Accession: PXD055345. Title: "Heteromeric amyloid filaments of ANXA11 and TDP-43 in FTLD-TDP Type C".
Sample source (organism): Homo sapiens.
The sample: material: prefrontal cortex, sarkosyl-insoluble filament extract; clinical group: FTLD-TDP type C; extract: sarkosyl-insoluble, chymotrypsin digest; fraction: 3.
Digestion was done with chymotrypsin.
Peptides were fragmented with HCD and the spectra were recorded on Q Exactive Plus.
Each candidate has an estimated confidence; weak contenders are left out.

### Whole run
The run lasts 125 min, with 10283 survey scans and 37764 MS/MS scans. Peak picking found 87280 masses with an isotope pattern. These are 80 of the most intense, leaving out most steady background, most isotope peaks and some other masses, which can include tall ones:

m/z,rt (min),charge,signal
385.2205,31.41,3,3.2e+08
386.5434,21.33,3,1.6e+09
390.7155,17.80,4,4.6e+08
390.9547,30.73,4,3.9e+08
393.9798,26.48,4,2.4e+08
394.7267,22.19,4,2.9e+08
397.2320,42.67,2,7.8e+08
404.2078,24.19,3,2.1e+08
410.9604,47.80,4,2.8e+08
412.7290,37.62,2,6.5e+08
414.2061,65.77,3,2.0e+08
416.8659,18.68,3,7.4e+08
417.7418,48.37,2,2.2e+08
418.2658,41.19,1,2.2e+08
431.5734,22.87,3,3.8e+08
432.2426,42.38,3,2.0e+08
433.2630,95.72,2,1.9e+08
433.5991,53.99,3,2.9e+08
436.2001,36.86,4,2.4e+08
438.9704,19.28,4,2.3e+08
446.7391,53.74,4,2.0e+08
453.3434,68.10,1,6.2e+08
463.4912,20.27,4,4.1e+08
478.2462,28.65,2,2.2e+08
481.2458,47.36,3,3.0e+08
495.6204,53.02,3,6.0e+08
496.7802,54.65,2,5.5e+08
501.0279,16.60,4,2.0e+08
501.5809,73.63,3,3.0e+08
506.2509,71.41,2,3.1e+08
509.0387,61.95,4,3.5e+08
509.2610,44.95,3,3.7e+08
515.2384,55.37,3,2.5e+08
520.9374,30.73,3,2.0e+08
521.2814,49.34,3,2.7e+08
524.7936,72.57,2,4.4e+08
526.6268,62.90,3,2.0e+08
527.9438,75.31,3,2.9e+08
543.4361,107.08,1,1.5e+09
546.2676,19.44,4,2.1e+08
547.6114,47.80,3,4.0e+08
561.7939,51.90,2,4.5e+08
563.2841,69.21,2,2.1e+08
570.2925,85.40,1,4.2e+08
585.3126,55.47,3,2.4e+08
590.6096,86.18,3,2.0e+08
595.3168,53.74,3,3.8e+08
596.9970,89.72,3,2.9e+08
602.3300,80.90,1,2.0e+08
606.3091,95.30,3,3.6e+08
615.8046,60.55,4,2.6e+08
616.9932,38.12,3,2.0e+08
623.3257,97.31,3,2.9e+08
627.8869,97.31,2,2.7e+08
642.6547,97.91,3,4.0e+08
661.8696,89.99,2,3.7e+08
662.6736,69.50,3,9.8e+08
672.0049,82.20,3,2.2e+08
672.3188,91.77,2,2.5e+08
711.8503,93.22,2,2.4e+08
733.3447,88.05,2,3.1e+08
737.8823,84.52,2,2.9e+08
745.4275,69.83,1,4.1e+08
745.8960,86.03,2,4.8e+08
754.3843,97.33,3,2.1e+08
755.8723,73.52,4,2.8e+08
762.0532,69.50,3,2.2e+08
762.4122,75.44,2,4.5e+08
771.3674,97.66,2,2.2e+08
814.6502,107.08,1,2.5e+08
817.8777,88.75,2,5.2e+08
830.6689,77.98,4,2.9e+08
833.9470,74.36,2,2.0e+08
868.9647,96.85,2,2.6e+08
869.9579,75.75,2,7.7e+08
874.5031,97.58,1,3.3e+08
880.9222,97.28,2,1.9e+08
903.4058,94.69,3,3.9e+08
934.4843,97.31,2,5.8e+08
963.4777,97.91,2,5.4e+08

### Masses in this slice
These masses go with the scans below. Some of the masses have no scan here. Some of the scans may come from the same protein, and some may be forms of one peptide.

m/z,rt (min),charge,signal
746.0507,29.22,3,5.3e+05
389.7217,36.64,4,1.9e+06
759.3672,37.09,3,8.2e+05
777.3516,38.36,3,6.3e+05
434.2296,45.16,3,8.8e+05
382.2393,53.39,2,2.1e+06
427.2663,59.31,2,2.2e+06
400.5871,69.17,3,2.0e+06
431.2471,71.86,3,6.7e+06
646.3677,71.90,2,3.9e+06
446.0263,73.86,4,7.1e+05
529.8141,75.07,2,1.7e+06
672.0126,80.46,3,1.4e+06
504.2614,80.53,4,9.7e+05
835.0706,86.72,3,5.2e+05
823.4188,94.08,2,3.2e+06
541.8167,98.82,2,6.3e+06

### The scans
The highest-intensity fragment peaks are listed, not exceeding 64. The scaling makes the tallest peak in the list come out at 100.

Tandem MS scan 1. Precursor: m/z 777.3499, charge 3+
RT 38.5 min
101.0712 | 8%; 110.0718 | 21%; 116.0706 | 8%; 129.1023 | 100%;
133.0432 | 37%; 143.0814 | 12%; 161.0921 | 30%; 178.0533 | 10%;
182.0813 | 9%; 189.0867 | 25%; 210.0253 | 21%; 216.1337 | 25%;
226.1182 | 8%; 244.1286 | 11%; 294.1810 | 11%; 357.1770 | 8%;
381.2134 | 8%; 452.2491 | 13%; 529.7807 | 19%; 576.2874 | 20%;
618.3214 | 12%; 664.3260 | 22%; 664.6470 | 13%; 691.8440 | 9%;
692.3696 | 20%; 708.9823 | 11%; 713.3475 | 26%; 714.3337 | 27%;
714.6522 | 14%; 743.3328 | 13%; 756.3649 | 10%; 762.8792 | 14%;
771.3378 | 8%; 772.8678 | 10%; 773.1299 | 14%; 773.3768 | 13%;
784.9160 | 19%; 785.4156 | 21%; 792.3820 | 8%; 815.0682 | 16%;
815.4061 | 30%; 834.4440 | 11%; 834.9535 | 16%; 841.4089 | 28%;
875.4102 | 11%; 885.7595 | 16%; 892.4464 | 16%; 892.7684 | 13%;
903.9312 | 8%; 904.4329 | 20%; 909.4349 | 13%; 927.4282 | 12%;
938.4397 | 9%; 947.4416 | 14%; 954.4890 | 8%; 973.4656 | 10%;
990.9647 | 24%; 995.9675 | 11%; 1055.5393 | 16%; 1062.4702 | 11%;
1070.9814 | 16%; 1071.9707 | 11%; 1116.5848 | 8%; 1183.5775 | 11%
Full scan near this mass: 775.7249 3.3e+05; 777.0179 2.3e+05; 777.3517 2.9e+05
Peptide: TSC[Carbamidomethyl]SSGSHDNIQTIQHQRSW isolated at M+1 [0.99]
Protein: Rap guanine nucleotide exchange factor 2 (RAPGEF2, Q9Y4G8)
Explained peaks:
133.0432: imm C(cam)
161.0921: a2
841.4089: y6
713.3475: y5
189.0867: b2
990.9647: y17²⁺
110.0718: imm H
904.4329: y15²⁺ M+1
576.2874: y4
1070.9814: y18²⁺
1055.5393: y8
947.4416: y16²⁺
743.3328: y19³⁺
1062.4702: y18-NH3²⁺
938.4397: y16-H2O²⁺
771.3378: precursor-NH3³⁺
954.4890: y7
101.0712: imm Q
357.1770: y5²⁺
903.9312: y15²⁺

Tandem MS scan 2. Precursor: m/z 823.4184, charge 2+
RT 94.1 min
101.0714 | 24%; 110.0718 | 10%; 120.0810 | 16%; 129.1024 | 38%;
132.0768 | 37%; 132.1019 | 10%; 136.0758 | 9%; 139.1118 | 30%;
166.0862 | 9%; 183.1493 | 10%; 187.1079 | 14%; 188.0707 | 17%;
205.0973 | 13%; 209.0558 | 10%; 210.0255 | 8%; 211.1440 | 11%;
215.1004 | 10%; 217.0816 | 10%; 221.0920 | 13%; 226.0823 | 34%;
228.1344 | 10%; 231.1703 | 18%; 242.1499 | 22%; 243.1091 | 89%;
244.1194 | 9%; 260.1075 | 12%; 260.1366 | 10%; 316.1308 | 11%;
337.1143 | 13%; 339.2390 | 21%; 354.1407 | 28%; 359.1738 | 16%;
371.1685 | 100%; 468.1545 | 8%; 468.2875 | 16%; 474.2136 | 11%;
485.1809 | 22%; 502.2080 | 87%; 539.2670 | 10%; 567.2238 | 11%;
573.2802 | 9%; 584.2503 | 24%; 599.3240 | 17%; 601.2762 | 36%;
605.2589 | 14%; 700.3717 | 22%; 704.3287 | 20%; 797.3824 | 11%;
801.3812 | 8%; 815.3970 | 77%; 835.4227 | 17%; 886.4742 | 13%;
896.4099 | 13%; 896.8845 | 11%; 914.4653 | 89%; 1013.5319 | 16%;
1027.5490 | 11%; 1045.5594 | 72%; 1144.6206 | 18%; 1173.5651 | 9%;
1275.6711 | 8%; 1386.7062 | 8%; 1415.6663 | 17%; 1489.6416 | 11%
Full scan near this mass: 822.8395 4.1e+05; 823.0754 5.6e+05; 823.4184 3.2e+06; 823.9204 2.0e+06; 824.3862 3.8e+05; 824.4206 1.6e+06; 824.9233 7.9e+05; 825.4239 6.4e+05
Peptide: NQQMVPIKEMTDVL [0.99]
Protein: Transcription elongation factor SPT5 (SUPT5H, O00267)
Explained peaks:
371.1685: b3
243.1091: b2
502.2080: b4
1045.5594: y9
601.2762: b5
226.0823: b2-NH3
354.1407: b3-NH3
584.2503: b5-NH3
101.0714: imm Q
485.1809: b4-NH3
700.3717: internal PIKEMT
339.2390: internal PIK
1144.6206: y10
231.1703: y2
599.3240: internal PIKEM
835.4227: y7
1415.6663: b12
359.1738: internal QMV
187.1079: internal DV-CO
260.1075: internal QM
1027.5490: y9-H2O
211.1440: internal PI
474.2136: a4
132.1019: y1
183.1493: internal PI-CO
215.1004: internal DV
217.0816: internal TD
573.2802: a5
1386.7062: y12-NH3
1275.6711: y11

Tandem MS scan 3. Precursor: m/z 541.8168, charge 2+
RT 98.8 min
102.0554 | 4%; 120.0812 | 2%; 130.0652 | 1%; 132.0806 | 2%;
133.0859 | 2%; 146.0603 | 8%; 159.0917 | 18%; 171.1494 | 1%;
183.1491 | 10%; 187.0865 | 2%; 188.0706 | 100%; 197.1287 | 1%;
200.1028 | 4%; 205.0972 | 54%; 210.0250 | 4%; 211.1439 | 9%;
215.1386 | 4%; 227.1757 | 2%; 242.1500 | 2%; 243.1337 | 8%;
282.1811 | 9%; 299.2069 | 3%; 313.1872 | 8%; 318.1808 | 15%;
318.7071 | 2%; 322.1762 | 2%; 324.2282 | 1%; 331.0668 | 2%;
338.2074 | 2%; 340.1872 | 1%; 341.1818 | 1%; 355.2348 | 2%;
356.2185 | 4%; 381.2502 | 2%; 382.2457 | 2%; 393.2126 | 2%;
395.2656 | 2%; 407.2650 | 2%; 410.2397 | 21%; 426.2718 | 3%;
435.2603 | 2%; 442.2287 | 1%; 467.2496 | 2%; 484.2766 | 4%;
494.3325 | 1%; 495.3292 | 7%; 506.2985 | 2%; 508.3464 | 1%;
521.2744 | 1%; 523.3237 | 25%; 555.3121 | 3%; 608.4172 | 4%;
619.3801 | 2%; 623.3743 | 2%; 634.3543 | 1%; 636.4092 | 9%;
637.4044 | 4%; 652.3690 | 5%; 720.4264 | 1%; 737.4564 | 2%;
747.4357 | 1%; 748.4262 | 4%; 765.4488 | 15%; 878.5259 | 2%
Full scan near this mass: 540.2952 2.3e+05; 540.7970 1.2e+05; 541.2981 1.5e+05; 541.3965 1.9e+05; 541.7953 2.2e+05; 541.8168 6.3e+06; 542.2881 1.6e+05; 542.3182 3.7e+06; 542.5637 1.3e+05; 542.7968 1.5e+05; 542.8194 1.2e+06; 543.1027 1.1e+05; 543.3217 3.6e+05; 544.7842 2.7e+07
Peptide: PIAQLLELW [0.99]
Protein: Isoform 2 of Ribosomal protein S6 kinase alpha-2 (RPS6KA2, Q15349-2) (or a close relative)
Explained peaks:
205.0972: y1
523.3237: b5
410.2397: b4
159.0917: imm W
765.4488: b7
318.1808: y2
183.1491: a2
636.4092: b6
282.1811: b3
211.1439: b2
243.1337: internal LE
313.1872: internal IAQ
495.3292: a5
748.4262: b7-NH3
200.1028: internal AQ
608.4172: a6
356.2185: internal LLE
484.2766: internal QLLE
215.1386: internal LE-CO
102.0554: imm E
426.2718: internal IAQL
242.1500: internal QL
737.4564: a7
382.2457: a4
338.2074: internal LLE-H2O
187.0865: y1-H2O
506.2985: b5-NH3
227.1757: internal LL
393.2126: b4-NH3
355.2348: internal QLL
619.3801: b6-NH3
878.5259: b8
747.4357: b7-H2O

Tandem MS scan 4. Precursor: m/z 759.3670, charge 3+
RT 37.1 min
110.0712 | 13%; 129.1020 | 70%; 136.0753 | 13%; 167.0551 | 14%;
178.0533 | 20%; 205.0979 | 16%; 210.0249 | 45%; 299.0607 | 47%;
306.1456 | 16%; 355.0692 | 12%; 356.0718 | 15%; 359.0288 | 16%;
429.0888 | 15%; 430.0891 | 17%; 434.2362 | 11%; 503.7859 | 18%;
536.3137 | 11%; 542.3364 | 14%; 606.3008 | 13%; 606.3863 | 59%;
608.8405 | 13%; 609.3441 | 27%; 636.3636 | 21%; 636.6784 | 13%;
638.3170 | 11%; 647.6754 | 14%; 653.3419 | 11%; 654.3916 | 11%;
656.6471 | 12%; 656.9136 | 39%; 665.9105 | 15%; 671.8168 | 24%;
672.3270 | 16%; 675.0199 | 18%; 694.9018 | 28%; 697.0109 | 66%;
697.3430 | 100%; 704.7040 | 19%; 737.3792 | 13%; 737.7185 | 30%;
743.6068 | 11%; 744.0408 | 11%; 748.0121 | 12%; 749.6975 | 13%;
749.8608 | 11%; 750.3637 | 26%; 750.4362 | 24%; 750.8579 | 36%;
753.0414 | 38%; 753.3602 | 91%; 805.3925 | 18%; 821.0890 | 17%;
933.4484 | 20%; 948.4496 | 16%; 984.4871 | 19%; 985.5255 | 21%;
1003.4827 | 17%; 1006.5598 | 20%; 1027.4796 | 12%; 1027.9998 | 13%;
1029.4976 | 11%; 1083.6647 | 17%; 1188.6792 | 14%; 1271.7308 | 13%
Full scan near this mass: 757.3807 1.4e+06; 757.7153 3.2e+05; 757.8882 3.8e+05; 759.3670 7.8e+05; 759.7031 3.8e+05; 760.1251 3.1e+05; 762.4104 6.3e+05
Peptide: NRQNQSRESLEQAQSRASW isolated at M+1 [0.35]; else N[Deamidated]RQNQSRESLEQAQSRASW [0.10]
The 1 Da shift has two readings: isotope or deamidation.
Protein: Rap guanine nucleotide exchange factor 2 (RAPGEF2, Q9Y4G8), if the peptide is right
Explained peaks for the leading candidate:
753.3602: precursor-NH3³⁺
753.0414: precursor-H2O³⁺
671.8168: b11²⁺
933.4484: y8
805.3925: y7
205.0979: y1
948.4496: b16-NH3²⁺
606.3008: y5
1027.4796: b18-NH3²⁺

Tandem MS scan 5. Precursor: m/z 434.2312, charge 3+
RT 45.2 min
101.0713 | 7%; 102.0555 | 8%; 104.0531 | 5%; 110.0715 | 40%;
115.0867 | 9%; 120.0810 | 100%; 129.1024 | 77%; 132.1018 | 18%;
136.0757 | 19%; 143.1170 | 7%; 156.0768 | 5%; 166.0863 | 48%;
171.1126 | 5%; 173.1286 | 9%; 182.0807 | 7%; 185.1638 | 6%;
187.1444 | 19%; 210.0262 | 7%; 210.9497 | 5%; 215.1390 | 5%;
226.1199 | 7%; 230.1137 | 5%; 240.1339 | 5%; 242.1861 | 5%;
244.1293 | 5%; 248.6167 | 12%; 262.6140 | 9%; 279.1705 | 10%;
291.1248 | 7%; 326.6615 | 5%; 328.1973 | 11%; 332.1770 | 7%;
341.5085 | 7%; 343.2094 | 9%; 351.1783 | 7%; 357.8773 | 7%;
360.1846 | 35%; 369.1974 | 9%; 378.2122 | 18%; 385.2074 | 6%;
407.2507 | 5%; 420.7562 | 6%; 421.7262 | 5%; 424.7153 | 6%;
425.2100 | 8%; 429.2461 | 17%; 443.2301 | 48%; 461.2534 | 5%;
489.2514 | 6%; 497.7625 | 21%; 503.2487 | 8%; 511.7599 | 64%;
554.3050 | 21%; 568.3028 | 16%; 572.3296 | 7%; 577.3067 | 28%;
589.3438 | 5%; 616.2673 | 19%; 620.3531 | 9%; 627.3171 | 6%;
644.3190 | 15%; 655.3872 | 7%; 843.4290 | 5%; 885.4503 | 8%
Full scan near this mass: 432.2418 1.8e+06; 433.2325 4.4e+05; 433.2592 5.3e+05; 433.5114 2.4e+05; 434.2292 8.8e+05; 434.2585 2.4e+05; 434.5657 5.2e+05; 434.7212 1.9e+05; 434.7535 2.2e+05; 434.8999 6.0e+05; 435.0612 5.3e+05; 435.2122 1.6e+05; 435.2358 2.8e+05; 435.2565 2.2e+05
Peptide: SGREGEIRHLF [0.99]
Protein: Transcription elongation factor SPT5 (SUPT5H, O00267)
Explained peaks:
120.0810: imm F
511.7599: b9²⁺
166.0863: y1
443.2301: b8²⁺
110.0715: imm H
616.2673: b6
568.3028: b10²⁺
279.1705: y2
343.2094: y5²⁺
885.4503: b8
503.2487: b9-NH3²⁺
102.0555: imm E
572.3296: y4
407.2507: internal IRH

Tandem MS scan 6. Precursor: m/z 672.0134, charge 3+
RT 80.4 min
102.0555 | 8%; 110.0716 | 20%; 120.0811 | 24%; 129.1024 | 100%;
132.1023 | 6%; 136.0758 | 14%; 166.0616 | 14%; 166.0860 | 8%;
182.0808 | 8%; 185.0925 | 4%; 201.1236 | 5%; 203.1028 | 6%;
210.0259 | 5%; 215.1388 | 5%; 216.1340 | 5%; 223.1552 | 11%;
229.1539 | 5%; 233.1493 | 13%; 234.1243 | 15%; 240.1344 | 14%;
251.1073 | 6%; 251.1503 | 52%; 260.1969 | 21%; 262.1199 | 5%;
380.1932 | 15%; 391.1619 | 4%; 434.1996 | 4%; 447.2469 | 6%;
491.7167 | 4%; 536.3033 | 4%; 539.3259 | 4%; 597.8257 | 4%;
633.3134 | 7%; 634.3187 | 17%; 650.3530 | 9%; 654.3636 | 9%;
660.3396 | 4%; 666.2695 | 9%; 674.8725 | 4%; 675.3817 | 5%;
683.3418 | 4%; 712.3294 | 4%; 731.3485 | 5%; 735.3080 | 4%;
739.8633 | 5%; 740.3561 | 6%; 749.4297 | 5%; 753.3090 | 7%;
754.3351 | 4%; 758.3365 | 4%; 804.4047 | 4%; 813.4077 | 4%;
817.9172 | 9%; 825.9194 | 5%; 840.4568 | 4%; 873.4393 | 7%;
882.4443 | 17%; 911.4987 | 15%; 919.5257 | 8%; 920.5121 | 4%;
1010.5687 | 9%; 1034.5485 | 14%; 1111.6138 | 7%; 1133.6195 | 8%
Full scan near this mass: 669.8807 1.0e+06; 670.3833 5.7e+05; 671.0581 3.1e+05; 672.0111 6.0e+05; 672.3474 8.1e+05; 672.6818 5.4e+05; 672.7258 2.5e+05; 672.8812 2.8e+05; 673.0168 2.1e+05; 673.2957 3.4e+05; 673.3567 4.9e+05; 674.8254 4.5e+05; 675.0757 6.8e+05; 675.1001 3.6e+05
Peptide: LHEGNDSKVDGLVNFEKL [0.99]
Protein: Rap guanine nucleotide exchange factor 2 (RAPGEF2, Q9Y4G8) (or a close relative)
Explained peaks:
251.1503: b2
120.0811: imm F
260.1969: y2
110.0716: imm H
882.4443: y16²⁺
634.3187: y17³⁺
234.1243: internal NF-CO
380.1932: b3
1034.5485: y9
223.1552: a2
817.9172: y15²⁺
650.3530: y5
919.5257: y8
1133.6195: y10
102.0555: imm E
633.3134: b12²⁺
753.3090: b7
873.4393: y16-H2O²⁺
132.1023: y1
749.4297: y6
262.1199: internal NF
216.1340: internal SK
739.8633: b14²⁺
731.3485: b14-NH3²⁺
674.8725: y12²⁺
391.1619: internal NFE
804.4047: b15-H2O²⁺
536.3033: y4
735.3080: b7-H2O
813.4077: b15²⁺

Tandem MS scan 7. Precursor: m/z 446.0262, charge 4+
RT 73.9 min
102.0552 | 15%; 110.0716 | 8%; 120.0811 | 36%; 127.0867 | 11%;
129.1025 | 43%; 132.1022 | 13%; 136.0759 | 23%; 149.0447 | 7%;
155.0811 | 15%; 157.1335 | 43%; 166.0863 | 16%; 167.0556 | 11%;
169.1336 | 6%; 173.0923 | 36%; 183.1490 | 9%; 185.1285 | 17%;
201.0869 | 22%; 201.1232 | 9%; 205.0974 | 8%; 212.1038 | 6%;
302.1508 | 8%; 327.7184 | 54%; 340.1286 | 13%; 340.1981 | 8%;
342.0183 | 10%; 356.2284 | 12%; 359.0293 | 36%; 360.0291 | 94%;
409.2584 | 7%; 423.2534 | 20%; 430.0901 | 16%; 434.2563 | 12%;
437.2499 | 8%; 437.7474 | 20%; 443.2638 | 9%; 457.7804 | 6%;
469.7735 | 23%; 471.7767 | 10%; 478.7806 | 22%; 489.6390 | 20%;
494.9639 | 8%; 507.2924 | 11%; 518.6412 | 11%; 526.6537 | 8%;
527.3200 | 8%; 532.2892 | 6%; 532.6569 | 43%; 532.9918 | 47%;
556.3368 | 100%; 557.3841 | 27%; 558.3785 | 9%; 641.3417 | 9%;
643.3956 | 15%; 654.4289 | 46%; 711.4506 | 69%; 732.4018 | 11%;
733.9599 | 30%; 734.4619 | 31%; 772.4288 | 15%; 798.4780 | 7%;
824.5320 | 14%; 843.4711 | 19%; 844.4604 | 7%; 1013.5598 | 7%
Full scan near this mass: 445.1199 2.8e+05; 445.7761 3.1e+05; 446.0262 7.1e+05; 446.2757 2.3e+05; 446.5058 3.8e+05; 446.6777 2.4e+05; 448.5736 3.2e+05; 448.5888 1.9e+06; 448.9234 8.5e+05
Peptide: LAESIRTGKLGPGLRVL isolated at M+1 [0.99]
Protein: Thiosulfate sulfurtransferase (TST, Q16762)
Explained peaks:
556.3368: y16³⁺
711.4506: y7
327.7184: y6²⁺
532.9918: y15³⁺ M+1
654.4289: y6
532.6569: y15³⁺
157.1335: a2
173.0923: internal AE-CO
734.4619: y14²⁺ M+1
733.9599: y14²⁺
469.7735: b9-H2O²⁺
478.7806: b9²⁺
201.0869: internal AE
489.6390: y14³⁺
185.1285: b2
102.0552: imm E
155.0811: internal GP
824.5320: y8
132.1022: y1
356.2284: y7²⁺
127.0867: internal GP-CO
201.1232: internal SI
798.4780: y15²⁺
212.1038: internal GPG

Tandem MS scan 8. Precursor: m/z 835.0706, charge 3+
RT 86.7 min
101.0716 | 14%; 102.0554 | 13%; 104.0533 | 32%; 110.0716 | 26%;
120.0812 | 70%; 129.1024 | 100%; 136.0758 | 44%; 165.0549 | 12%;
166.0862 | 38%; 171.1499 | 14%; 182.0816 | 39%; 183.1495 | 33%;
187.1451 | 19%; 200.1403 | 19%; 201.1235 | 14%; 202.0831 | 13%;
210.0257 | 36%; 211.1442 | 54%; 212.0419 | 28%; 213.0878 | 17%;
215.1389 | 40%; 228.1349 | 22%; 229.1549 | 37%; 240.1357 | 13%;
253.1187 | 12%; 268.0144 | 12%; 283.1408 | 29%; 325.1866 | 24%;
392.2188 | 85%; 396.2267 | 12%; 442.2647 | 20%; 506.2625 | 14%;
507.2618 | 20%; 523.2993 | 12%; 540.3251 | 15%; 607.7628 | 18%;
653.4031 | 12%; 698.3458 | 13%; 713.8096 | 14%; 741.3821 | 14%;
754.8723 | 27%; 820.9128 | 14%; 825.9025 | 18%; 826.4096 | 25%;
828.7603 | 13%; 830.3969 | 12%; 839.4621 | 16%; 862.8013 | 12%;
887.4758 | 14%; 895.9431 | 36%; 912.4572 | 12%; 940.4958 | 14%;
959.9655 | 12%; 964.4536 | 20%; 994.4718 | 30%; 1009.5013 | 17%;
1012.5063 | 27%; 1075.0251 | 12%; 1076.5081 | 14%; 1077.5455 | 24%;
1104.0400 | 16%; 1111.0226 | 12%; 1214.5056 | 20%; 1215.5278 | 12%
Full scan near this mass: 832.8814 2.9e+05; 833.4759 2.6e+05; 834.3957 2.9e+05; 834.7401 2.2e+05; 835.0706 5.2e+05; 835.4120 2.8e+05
Peptide: KAPILSDSSC[Carbamidomethyl]KSAYPGQITSNMF isolated at M+1 [0.55]
Protein: Serine protease 1 (PRSS1, P00760, Bos taurus), a common contaminant, if the peptide is right
Explained peaks:
120.0812: imm F
136.0758: imm Y
166.0862: y1
895.9431: b17²⁺
104.0533: imm M
994.4718: y9
754.8723: b14²⁺
200.1403: b2
101.0716: imm Q

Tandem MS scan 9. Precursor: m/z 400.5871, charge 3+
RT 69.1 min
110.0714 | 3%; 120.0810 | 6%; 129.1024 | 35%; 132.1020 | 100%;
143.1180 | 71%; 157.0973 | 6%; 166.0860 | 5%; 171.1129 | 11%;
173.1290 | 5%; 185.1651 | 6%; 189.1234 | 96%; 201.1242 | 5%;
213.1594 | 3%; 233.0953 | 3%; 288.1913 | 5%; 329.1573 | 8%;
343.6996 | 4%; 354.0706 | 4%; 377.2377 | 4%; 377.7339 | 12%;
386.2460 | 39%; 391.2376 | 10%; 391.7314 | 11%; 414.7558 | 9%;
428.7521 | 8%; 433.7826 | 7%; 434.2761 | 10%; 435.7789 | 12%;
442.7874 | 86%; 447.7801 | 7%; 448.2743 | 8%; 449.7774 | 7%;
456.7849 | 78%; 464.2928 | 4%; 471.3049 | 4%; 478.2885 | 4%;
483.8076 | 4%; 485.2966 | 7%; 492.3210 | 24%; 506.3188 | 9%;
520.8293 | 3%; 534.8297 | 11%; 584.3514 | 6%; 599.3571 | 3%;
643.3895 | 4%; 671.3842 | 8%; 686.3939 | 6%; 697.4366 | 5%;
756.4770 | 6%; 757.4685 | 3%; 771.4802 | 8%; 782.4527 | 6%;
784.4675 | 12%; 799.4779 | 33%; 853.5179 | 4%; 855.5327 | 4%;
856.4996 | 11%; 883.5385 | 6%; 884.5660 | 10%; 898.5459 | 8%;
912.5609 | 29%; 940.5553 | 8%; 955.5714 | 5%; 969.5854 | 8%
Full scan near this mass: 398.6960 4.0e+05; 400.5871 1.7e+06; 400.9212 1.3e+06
Peptide: KSINRSLIVGL [0.99]
Protein: Protein-glutamine gamma-glutamyltransferase 2 (TGM2, P21980)
Explained peaks:
132.1020: y1
189.1234: y2
456.7849: b8²⁺
129.1024: internal VG-CO
799.4779: b7
912.5609: b8
391.7314: b7-NH3²⁺
534.8297: b10²⁺
171.1129: y2-H2O
391.2376: b7-H2O²⁺
884.5660: a8
506.3188: b9²⁺
448.2743: b8-NH3²⁺
771.4802: a7
447.7801: b8-H2O²⁺
782.4527: b7-NH3
157.0973: internal VG
686.3939: b6
185.1651: internal IV-CO
288.1913: y3
201.1242: internal SI
173.1290: internal SI-CO
343.6996: b6²⁺
853.5179: y8-H2O
483.8076: y9-H2O²⁺
599.3571: b5
213.1594: internal IV

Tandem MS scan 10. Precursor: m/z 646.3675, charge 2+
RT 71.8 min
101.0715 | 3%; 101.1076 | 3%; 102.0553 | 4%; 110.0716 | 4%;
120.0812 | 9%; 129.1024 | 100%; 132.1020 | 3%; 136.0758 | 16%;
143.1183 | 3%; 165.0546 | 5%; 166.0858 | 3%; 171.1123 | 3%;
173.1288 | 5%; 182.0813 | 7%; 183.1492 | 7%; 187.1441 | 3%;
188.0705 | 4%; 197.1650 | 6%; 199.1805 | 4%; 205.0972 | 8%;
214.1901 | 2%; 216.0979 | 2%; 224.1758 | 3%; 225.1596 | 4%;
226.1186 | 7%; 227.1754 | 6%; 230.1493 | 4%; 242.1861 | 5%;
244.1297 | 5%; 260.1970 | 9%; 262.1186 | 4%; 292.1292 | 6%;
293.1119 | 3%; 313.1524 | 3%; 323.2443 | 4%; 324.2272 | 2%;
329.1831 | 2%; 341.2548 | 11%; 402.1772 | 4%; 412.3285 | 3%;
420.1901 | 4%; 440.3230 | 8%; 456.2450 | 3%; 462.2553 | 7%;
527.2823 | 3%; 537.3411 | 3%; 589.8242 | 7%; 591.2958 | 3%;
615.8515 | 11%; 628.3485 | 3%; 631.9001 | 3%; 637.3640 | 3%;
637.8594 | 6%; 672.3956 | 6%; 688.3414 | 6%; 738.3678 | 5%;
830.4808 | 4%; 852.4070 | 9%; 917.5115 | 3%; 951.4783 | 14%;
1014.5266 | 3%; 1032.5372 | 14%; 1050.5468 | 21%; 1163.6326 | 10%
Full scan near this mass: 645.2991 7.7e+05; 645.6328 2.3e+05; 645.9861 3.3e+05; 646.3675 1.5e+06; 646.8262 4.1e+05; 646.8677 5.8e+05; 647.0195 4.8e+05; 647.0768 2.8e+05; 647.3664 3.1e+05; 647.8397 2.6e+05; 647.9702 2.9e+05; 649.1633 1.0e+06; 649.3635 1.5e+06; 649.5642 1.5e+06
Peptide: KLVVNFESDKL [0.99]
Protein: Protein-glutamine gamma-glutamyltransferase 2 (TGM2, P21980)
Explained peaks:
1050.5468: y9
1032.5372: b9
951.4783: y8
341.2548: b3
1163.6326: y10
120.0812: imm F
260.1970: y2
852.4070: y7
440.3230: b4
462.2553: y4
637.8594: precursor-NH3²⁺
242.1861: b2
738.3678: y6
323.2443: b3-H2O
830.4808: b7
225.1596: b2-NH3
102.0553: imm E
591.2958: y5
101.1076: a1
917.5115: b8
537.3411: b5-NH3
132.1020: y1
224.1758: b2-H2O
1014.5266: b9-H2O
637.3640: precursor-H2O²⁺
412.3285: a4
214.1901: a2
324.2272: b3-NH3

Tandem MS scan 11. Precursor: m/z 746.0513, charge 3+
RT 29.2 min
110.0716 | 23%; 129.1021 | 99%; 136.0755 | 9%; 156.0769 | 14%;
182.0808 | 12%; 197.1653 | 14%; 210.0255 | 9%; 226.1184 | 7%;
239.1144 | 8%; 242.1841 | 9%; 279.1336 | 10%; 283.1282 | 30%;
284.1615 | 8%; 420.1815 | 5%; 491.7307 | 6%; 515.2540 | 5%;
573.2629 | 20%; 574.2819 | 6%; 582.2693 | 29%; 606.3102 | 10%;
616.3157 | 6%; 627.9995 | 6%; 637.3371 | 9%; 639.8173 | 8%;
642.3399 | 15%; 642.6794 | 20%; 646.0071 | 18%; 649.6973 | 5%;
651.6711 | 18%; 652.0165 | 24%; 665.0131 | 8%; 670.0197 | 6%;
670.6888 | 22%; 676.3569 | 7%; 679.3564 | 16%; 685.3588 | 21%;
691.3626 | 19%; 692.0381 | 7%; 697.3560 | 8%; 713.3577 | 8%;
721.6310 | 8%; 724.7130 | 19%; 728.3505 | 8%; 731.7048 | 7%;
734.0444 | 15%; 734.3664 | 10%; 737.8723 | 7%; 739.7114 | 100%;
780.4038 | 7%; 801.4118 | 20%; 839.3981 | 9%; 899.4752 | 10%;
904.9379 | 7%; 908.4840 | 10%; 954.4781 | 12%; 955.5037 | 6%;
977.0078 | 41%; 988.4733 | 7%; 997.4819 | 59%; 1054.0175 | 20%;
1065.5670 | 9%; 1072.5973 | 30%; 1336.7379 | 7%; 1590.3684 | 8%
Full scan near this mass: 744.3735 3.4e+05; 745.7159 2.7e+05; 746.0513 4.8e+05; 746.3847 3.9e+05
Peptide: KISTKSVGRDEREDITHTY isolated at M+1 [0.90]
Protein: Protein-glutamine gamma-glutamyltransferase 2 (TGM2, P21980)
Explained peaks:
739.7114: precursor-H2O³⁺
997.4819: y17²⁺
977.0078: b17²⁺
283.1282: y2
1072.5973: b10
582.2693: y9²⁺
110.0716: imm H
801.4118: b14²⁺
573.2629: y9-H2O²⁺
1054.0175: y18²⁺
182.0808: y1
908.4840: b16²⁺
899.4752: b16-H2O²⁺
136.0755: imm Y
242.1841: b2
839.3981: y14²⁺
239.1144: internal TH
988.4733: y17-H2O²⁺
616.3157: y5-H2O
420.1815: y3

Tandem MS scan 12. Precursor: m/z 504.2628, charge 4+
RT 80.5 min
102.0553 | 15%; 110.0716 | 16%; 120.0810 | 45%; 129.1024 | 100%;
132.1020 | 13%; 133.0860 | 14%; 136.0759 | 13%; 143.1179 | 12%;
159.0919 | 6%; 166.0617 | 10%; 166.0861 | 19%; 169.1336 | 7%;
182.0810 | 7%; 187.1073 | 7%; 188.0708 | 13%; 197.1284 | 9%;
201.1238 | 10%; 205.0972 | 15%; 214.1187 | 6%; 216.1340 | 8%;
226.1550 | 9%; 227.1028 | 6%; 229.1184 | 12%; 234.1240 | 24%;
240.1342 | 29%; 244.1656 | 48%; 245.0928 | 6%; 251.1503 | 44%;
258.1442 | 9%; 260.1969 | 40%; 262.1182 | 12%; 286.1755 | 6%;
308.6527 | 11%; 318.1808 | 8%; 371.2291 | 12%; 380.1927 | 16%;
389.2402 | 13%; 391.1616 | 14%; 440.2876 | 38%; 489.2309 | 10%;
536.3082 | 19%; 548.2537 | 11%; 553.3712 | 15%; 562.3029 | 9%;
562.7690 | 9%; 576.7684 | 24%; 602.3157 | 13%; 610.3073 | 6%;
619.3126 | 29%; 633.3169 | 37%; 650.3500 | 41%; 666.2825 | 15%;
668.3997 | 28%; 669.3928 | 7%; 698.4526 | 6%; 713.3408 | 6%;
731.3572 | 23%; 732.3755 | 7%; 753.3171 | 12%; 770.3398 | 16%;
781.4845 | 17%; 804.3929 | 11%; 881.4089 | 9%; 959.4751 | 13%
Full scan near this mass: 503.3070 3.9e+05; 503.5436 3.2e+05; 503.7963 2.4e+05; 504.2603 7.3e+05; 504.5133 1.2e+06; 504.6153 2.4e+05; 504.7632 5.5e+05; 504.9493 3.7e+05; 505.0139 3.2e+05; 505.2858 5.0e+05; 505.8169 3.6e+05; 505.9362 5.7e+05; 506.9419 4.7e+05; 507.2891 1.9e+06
Same neutral mass as scan 6, at another charge and at about the same time. Recurring here: that scan's b2, b3, b7, y1, y2, y4 and y5.
Peptide: LHEGNDSKVDGLVNFEKL [0.99]
Protein: Rap guanine nucleotide exchange factor 2 (RAPGEF2, Q9Y4G8) (or a close relative)
Explained peaks:
120.0810: imm F
251.1503: b2
650.3500: y5
260.1969: y2
576.7684: b11²⁺
731.3572: b14-NH3²⁺
536.3082: y4
110.0716: imm H
380.1927: b3
102.0553: imm E
666.2825: b6
391.1616: internal NFE
132.1020: y1
389.2402: y3
371.2291: y3-H2O
753.3171: b7
548.2537: b10²⁺
804.3929: b15-H2O²⁺
881.4089: b8

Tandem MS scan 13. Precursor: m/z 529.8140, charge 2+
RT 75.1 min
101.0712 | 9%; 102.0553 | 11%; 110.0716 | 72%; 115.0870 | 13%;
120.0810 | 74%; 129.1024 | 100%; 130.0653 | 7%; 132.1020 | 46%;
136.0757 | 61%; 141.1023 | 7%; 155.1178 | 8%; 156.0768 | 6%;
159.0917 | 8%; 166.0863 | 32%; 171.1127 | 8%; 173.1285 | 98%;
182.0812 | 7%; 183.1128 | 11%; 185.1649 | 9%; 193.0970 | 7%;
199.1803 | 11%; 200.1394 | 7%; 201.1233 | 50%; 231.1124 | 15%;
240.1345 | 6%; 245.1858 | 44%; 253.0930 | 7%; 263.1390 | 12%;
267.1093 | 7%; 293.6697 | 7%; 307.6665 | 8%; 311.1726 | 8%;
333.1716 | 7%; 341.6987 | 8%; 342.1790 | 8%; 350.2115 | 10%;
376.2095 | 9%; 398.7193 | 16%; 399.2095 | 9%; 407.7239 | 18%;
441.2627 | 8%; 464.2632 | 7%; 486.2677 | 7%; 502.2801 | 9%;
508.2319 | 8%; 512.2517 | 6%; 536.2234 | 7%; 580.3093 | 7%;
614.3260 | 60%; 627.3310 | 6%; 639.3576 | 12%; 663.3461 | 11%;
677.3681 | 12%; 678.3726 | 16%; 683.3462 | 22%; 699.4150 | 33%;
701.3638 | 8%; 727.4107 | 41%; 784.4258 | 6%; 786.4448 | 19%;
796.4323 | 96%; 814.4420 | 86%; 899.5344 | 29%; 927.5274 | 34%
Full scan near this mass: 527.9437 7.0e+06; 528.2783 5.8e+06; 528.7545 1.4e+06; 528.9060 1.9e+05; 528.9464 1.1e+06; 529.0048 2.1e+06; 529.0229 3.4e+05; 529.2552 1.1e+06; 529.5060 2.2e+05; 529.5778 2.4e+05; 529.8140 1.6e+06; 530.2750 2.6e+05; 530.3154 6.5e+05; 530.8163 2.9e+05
Peptide: LRESQISLL [0.85]
Protein: Rap guanine nucleotide exchange factor 2 (RAPGEF2, Q9Y4G8)
Explained peaks:
796.4323: b7-H2O
814.4420: b7
614.3260: b5
132.1020: y1
245.1858: y2
727.4107: b6
927.5274: b8
699.4150: a6
899.5344: a8
786.4448: a7
407.7239: b7²⁺
398.7193: b7-H2O²⁺
102.0553: imm E
101.0712: imm Q
399.2095: b7-NH3²⁺
307.6665: b5²⁺
464.2632: b8²⁺
486.2677: b4

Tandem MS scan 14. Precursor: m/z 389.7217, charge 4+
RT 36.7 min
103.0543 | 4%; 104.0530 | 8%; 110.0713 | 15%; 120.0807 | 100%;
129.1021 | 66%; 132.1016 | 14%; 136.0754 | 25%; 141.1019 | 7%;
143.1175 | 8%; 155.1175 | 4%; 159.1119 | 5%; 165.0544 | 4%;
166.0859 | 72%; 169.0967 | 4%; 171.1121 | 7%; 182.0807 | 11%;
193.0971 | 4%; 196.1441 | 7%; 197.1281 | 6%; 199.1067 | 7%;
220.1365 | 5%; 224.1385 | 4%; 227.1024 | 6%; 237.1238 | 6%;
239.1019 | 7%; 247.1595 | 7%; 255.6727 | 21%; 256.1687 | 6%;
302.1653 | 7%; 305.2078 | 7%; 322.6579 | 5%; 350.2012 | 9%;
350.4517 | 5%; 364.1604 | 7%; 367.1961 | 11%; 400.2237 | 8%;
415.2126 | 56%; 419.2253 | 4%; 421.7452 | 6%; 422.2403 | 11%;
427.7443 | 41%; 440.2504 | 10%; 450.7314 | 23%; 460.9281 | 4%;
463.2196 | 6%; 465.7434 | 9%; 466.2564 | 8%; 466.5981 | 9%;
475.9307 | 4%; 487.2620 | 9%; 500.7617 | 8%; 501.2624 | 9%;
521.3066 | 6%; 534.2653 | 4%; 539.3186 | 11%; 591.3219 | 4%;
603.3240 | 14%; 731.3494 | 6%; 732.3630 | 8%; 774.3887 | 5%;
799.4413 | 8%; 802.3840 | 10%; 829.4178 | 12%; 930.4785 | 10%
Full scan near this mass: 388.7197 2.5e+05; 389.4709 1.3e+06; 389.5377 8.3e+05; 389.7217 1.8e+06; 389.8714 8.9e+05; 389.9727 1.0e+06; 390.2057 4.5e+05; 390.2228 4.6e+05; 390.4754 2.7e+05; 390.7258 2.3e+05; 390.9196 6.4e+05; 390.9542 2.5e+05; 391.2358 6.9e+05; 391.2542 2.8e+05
Peptide: QIKSVVAPEHVKGY isolated at M+1 [0.99]
Protein: Transcription elongation factor SPT5 (SUPT5H, O00267)
Explained peaks:
415.2126: y7²⁺
136.0754: imm Y
450.7314: y8²⁺
110.0713: imm H
603.3240: y5
829.4178: y7
367.1961: y3
182.0807: y1
539.3186: b5-NH3
440.2504: b4-NH3
732.3630: y6
302.1653: y5²⁺
364.1604: internal PEH
239.1019: y2
220.1365: b4-H2O²⁺
591.3219: internal PEHVK
224.1385: b2-H2O

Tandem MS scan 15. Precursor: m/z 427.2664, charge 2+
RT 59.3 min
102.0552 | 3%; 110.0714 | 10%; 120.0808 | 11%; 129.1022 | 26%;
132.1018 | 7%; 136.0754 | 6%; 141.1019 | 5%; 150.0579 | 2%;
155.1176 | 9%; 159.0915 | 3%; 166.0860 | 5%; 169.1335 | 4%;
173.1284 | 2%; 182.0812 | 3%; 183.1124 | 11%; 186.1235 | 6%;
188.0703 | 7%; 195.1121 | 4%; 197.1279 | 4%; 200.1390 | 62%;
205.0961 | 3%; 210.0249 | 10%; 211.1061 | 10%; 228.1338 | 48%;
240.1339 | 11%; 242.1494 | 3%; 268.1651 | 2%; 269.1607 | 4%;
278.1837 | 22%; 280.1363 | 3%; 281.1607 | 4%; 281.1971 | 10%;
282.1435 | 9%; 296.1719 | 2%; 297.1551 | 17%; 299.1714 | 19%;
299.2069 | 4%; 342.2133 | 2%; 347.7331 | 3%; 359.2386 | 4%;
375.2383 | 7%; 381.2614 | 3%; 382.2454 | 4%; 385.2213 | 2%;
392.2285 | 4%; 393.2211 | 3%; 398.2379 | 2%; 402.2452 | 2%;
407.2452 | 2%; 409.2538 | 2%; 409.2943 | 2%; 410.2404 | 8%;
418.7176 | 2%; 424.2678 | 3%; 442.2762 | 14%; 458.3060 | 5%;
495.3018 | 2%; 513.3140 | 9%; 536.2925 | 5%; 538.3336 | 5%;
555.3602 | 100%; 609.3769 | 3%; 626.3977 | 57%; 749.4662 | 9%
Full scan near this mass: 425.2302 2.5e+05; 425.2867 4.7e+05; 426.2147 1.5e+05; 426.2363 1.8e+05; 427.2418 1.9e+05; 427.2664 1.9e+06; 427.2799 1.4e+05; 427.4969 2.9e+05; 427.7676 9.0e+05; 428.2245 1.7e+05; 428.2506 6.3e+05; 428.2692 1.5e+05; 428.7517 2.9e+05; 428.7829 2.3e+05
Peptide: NLAPVARL [0.99]
Protein: Rap guanine nucleotide exchange factor 2 (RAPGEF2, Q9Y4G8)
Explained peaks:
555.3602: y5
200.1390: a2
626.3977: y6
228.1338: b2
278.1837: y5²⁺
299.1714: b3
211.1061: b2-NH3
282.1435: b3-NH3
132.1018: y1
458.3060: y4
538.3336: y5-NH3
359.2386: y3
169.1335: internal PV-CO
281.1607: b3-H2O
197.1279: internal PV
609.3769: y6-NH3
424.2678: internal PVAR
268.1651: internal APV
342.2133: y3-NH3

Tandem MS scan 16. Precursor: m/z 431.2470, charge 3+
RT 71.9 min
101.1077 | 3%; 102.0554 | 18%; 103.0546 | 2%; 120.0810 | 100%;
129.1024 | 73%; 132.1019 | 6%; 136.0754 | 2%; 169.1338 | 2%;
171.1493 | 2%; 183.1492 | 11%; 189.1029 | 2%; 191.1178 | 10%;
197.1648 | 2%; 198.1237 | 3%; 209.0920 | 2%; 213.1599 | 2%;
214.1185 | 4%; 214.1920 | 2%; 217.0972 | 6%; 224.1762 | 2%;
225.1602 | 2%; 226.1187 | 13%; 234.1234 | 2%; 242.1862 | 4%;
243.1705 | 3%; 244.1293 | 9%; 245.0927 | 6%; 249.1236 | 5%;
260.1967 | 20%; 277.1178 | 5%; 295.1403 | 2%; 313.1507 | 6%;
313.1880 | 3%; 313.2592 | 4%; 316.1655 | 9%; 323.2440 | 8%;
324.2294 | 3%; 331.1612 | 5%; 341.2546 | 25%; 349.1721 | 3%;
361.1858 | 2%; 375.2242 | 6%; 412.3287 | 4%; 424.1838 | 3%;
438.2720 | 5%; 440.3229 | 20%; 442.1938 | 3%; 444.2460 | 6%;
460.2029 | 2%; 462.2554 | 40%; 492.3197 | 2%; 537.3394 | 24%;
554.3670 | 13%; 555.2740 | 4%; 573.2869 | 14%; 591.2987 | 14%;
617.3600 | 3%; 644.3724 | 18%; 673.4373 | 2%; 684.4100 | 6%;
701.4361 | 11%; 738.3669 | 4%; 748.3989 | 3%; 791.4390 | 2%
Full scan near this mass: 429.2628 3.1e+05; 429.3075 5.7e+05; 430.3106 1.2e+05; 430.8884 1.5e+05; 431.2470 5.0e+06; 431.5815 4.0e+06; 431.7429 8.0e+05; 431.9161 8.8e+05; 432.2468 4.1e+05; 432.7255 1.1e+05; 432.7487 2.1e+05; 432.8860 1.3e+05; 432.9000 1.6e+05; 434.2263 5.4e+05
The same neutral mass as scan 10, at another charge and at about the same time. The peaks in common include scan 10's b2, b3, b4, y1, y2, y4, y5 and y6.
Peptide: KLVVNFESDKL [0.99]
Protein: Protein-glutamine gamma-glutamyltransferase 2 (TGM2, P21980)
Explained peaks:
120.0810: imm F
462.2554: y4
341.2546: b3
537.3394: b5-NH3
260.1967: y2
440.3229: b4
102.0554: imm E
573.2869: y5-H2O
591.2987: y5
554.3670: b5
701.4361: b6
244.1293: internal DK
323.2440: b3-H2O
313.1507: internal SDK-H2O
444.2460: y4-H2O
375.2242: y3
684.4100: b6-NH3
132.1019: y1
249.1236: internal FE-CO
277.1178: internal FE
331.1612: internal SDK
412.3287: a4
738.3669: y6
313.2592: a3
242.1862: b2
214.1185: internal VN
101.1077: a1
243.1705: y2-NH3
324.2294: b3-NH3
313.1880: internal VVN
673.4373: a6
213.1599: internal LV
460.2029: internal ESDK
224.1762: b2-H2O
361.1858: internal VNF
225.1602: b2-NH3
214.1920: a2

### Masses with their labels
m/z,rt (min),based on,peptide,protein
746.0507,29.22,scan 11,KISTKSVGRDEREDITHTY isolated at M+1,TGM2
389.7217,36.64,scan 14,QIKSVVAPEHVKGY isolated at M+1,SUPT5H
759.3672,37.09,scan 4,NRQNQSRESLEQAQSRASW isolated at M+1 (only a guess),"RAPGEF2, if the peptide is right"
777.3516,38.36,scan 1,TSC[Carbamidomethyl]SSGSHDNIQTIQHQRSW isolated at M+1,RAPGEF2
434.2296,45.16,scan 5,SGREGEIRHLF,SUPT5H
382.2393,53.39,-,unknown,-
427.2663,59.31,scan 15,NLAPVARL,RAPGEF2
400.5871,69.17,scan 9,KSINRSLIVGL,TGM2
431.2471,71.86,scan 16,KLVVNFESDKL,TGM2
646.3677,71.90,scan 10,KLVVNFESDKL,TGM2
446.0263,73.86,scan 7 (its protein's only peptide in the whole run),LAESIRTGKLGPGLRVL isolated at M+1,TST (rests on one peptide)
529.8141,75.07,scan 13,LRESQISLL,RAPGEF2
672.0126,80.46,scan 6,LHEGNDSKVDGLVNFEKL,RAPGEF2 (or a close relative)
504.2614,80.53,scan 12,LHEGNDSKVDGLVNFEKL,RAPGEF2 (or a close relative)
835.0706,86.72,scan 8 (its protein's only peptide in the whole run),KAPILSDSSC[Carbamidomethyl]KSAYPGQITSNMF isolated at M+1 (uncertain),"PRSS1 of Bos taurus, a contaminant, if the peptide is right (rests on one peptide)"
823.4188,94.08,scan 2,NQQMVPIKEMTDVL,SUPT5H
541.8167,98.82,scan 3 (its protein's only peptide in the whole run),PIAQLLELW,RPS6KA2 (or a close relative) (rests on one peptide)

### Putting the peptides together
- Scans 1, 6, 12, 13 and 15: 4 peptides of Rap guanine nucleotide exchange factor 2 (RAPGEF2, Q9Y4G8). These scans cover residues 706-714, 815-822, 880-897 and 1250-1269 of its 1499 residues. 1 of the peptides could also come from a close relative. Scan 4 may belong here too.
- Scans 2, 5 and 14: 3 peptides of Transcription elongation factor SPT5 (SUPT5H, O00267). These scans cover residues 211-224, 251-264 and 608-618 of its 1087 residues.
- Scans 9, 10, 11 and 16: 3 peptides of Protein-glutamine gamma-glutamyltransferase 2 (TGM2, P21980). These scans cover residues 414-443 and 663-673 of its 687 residues.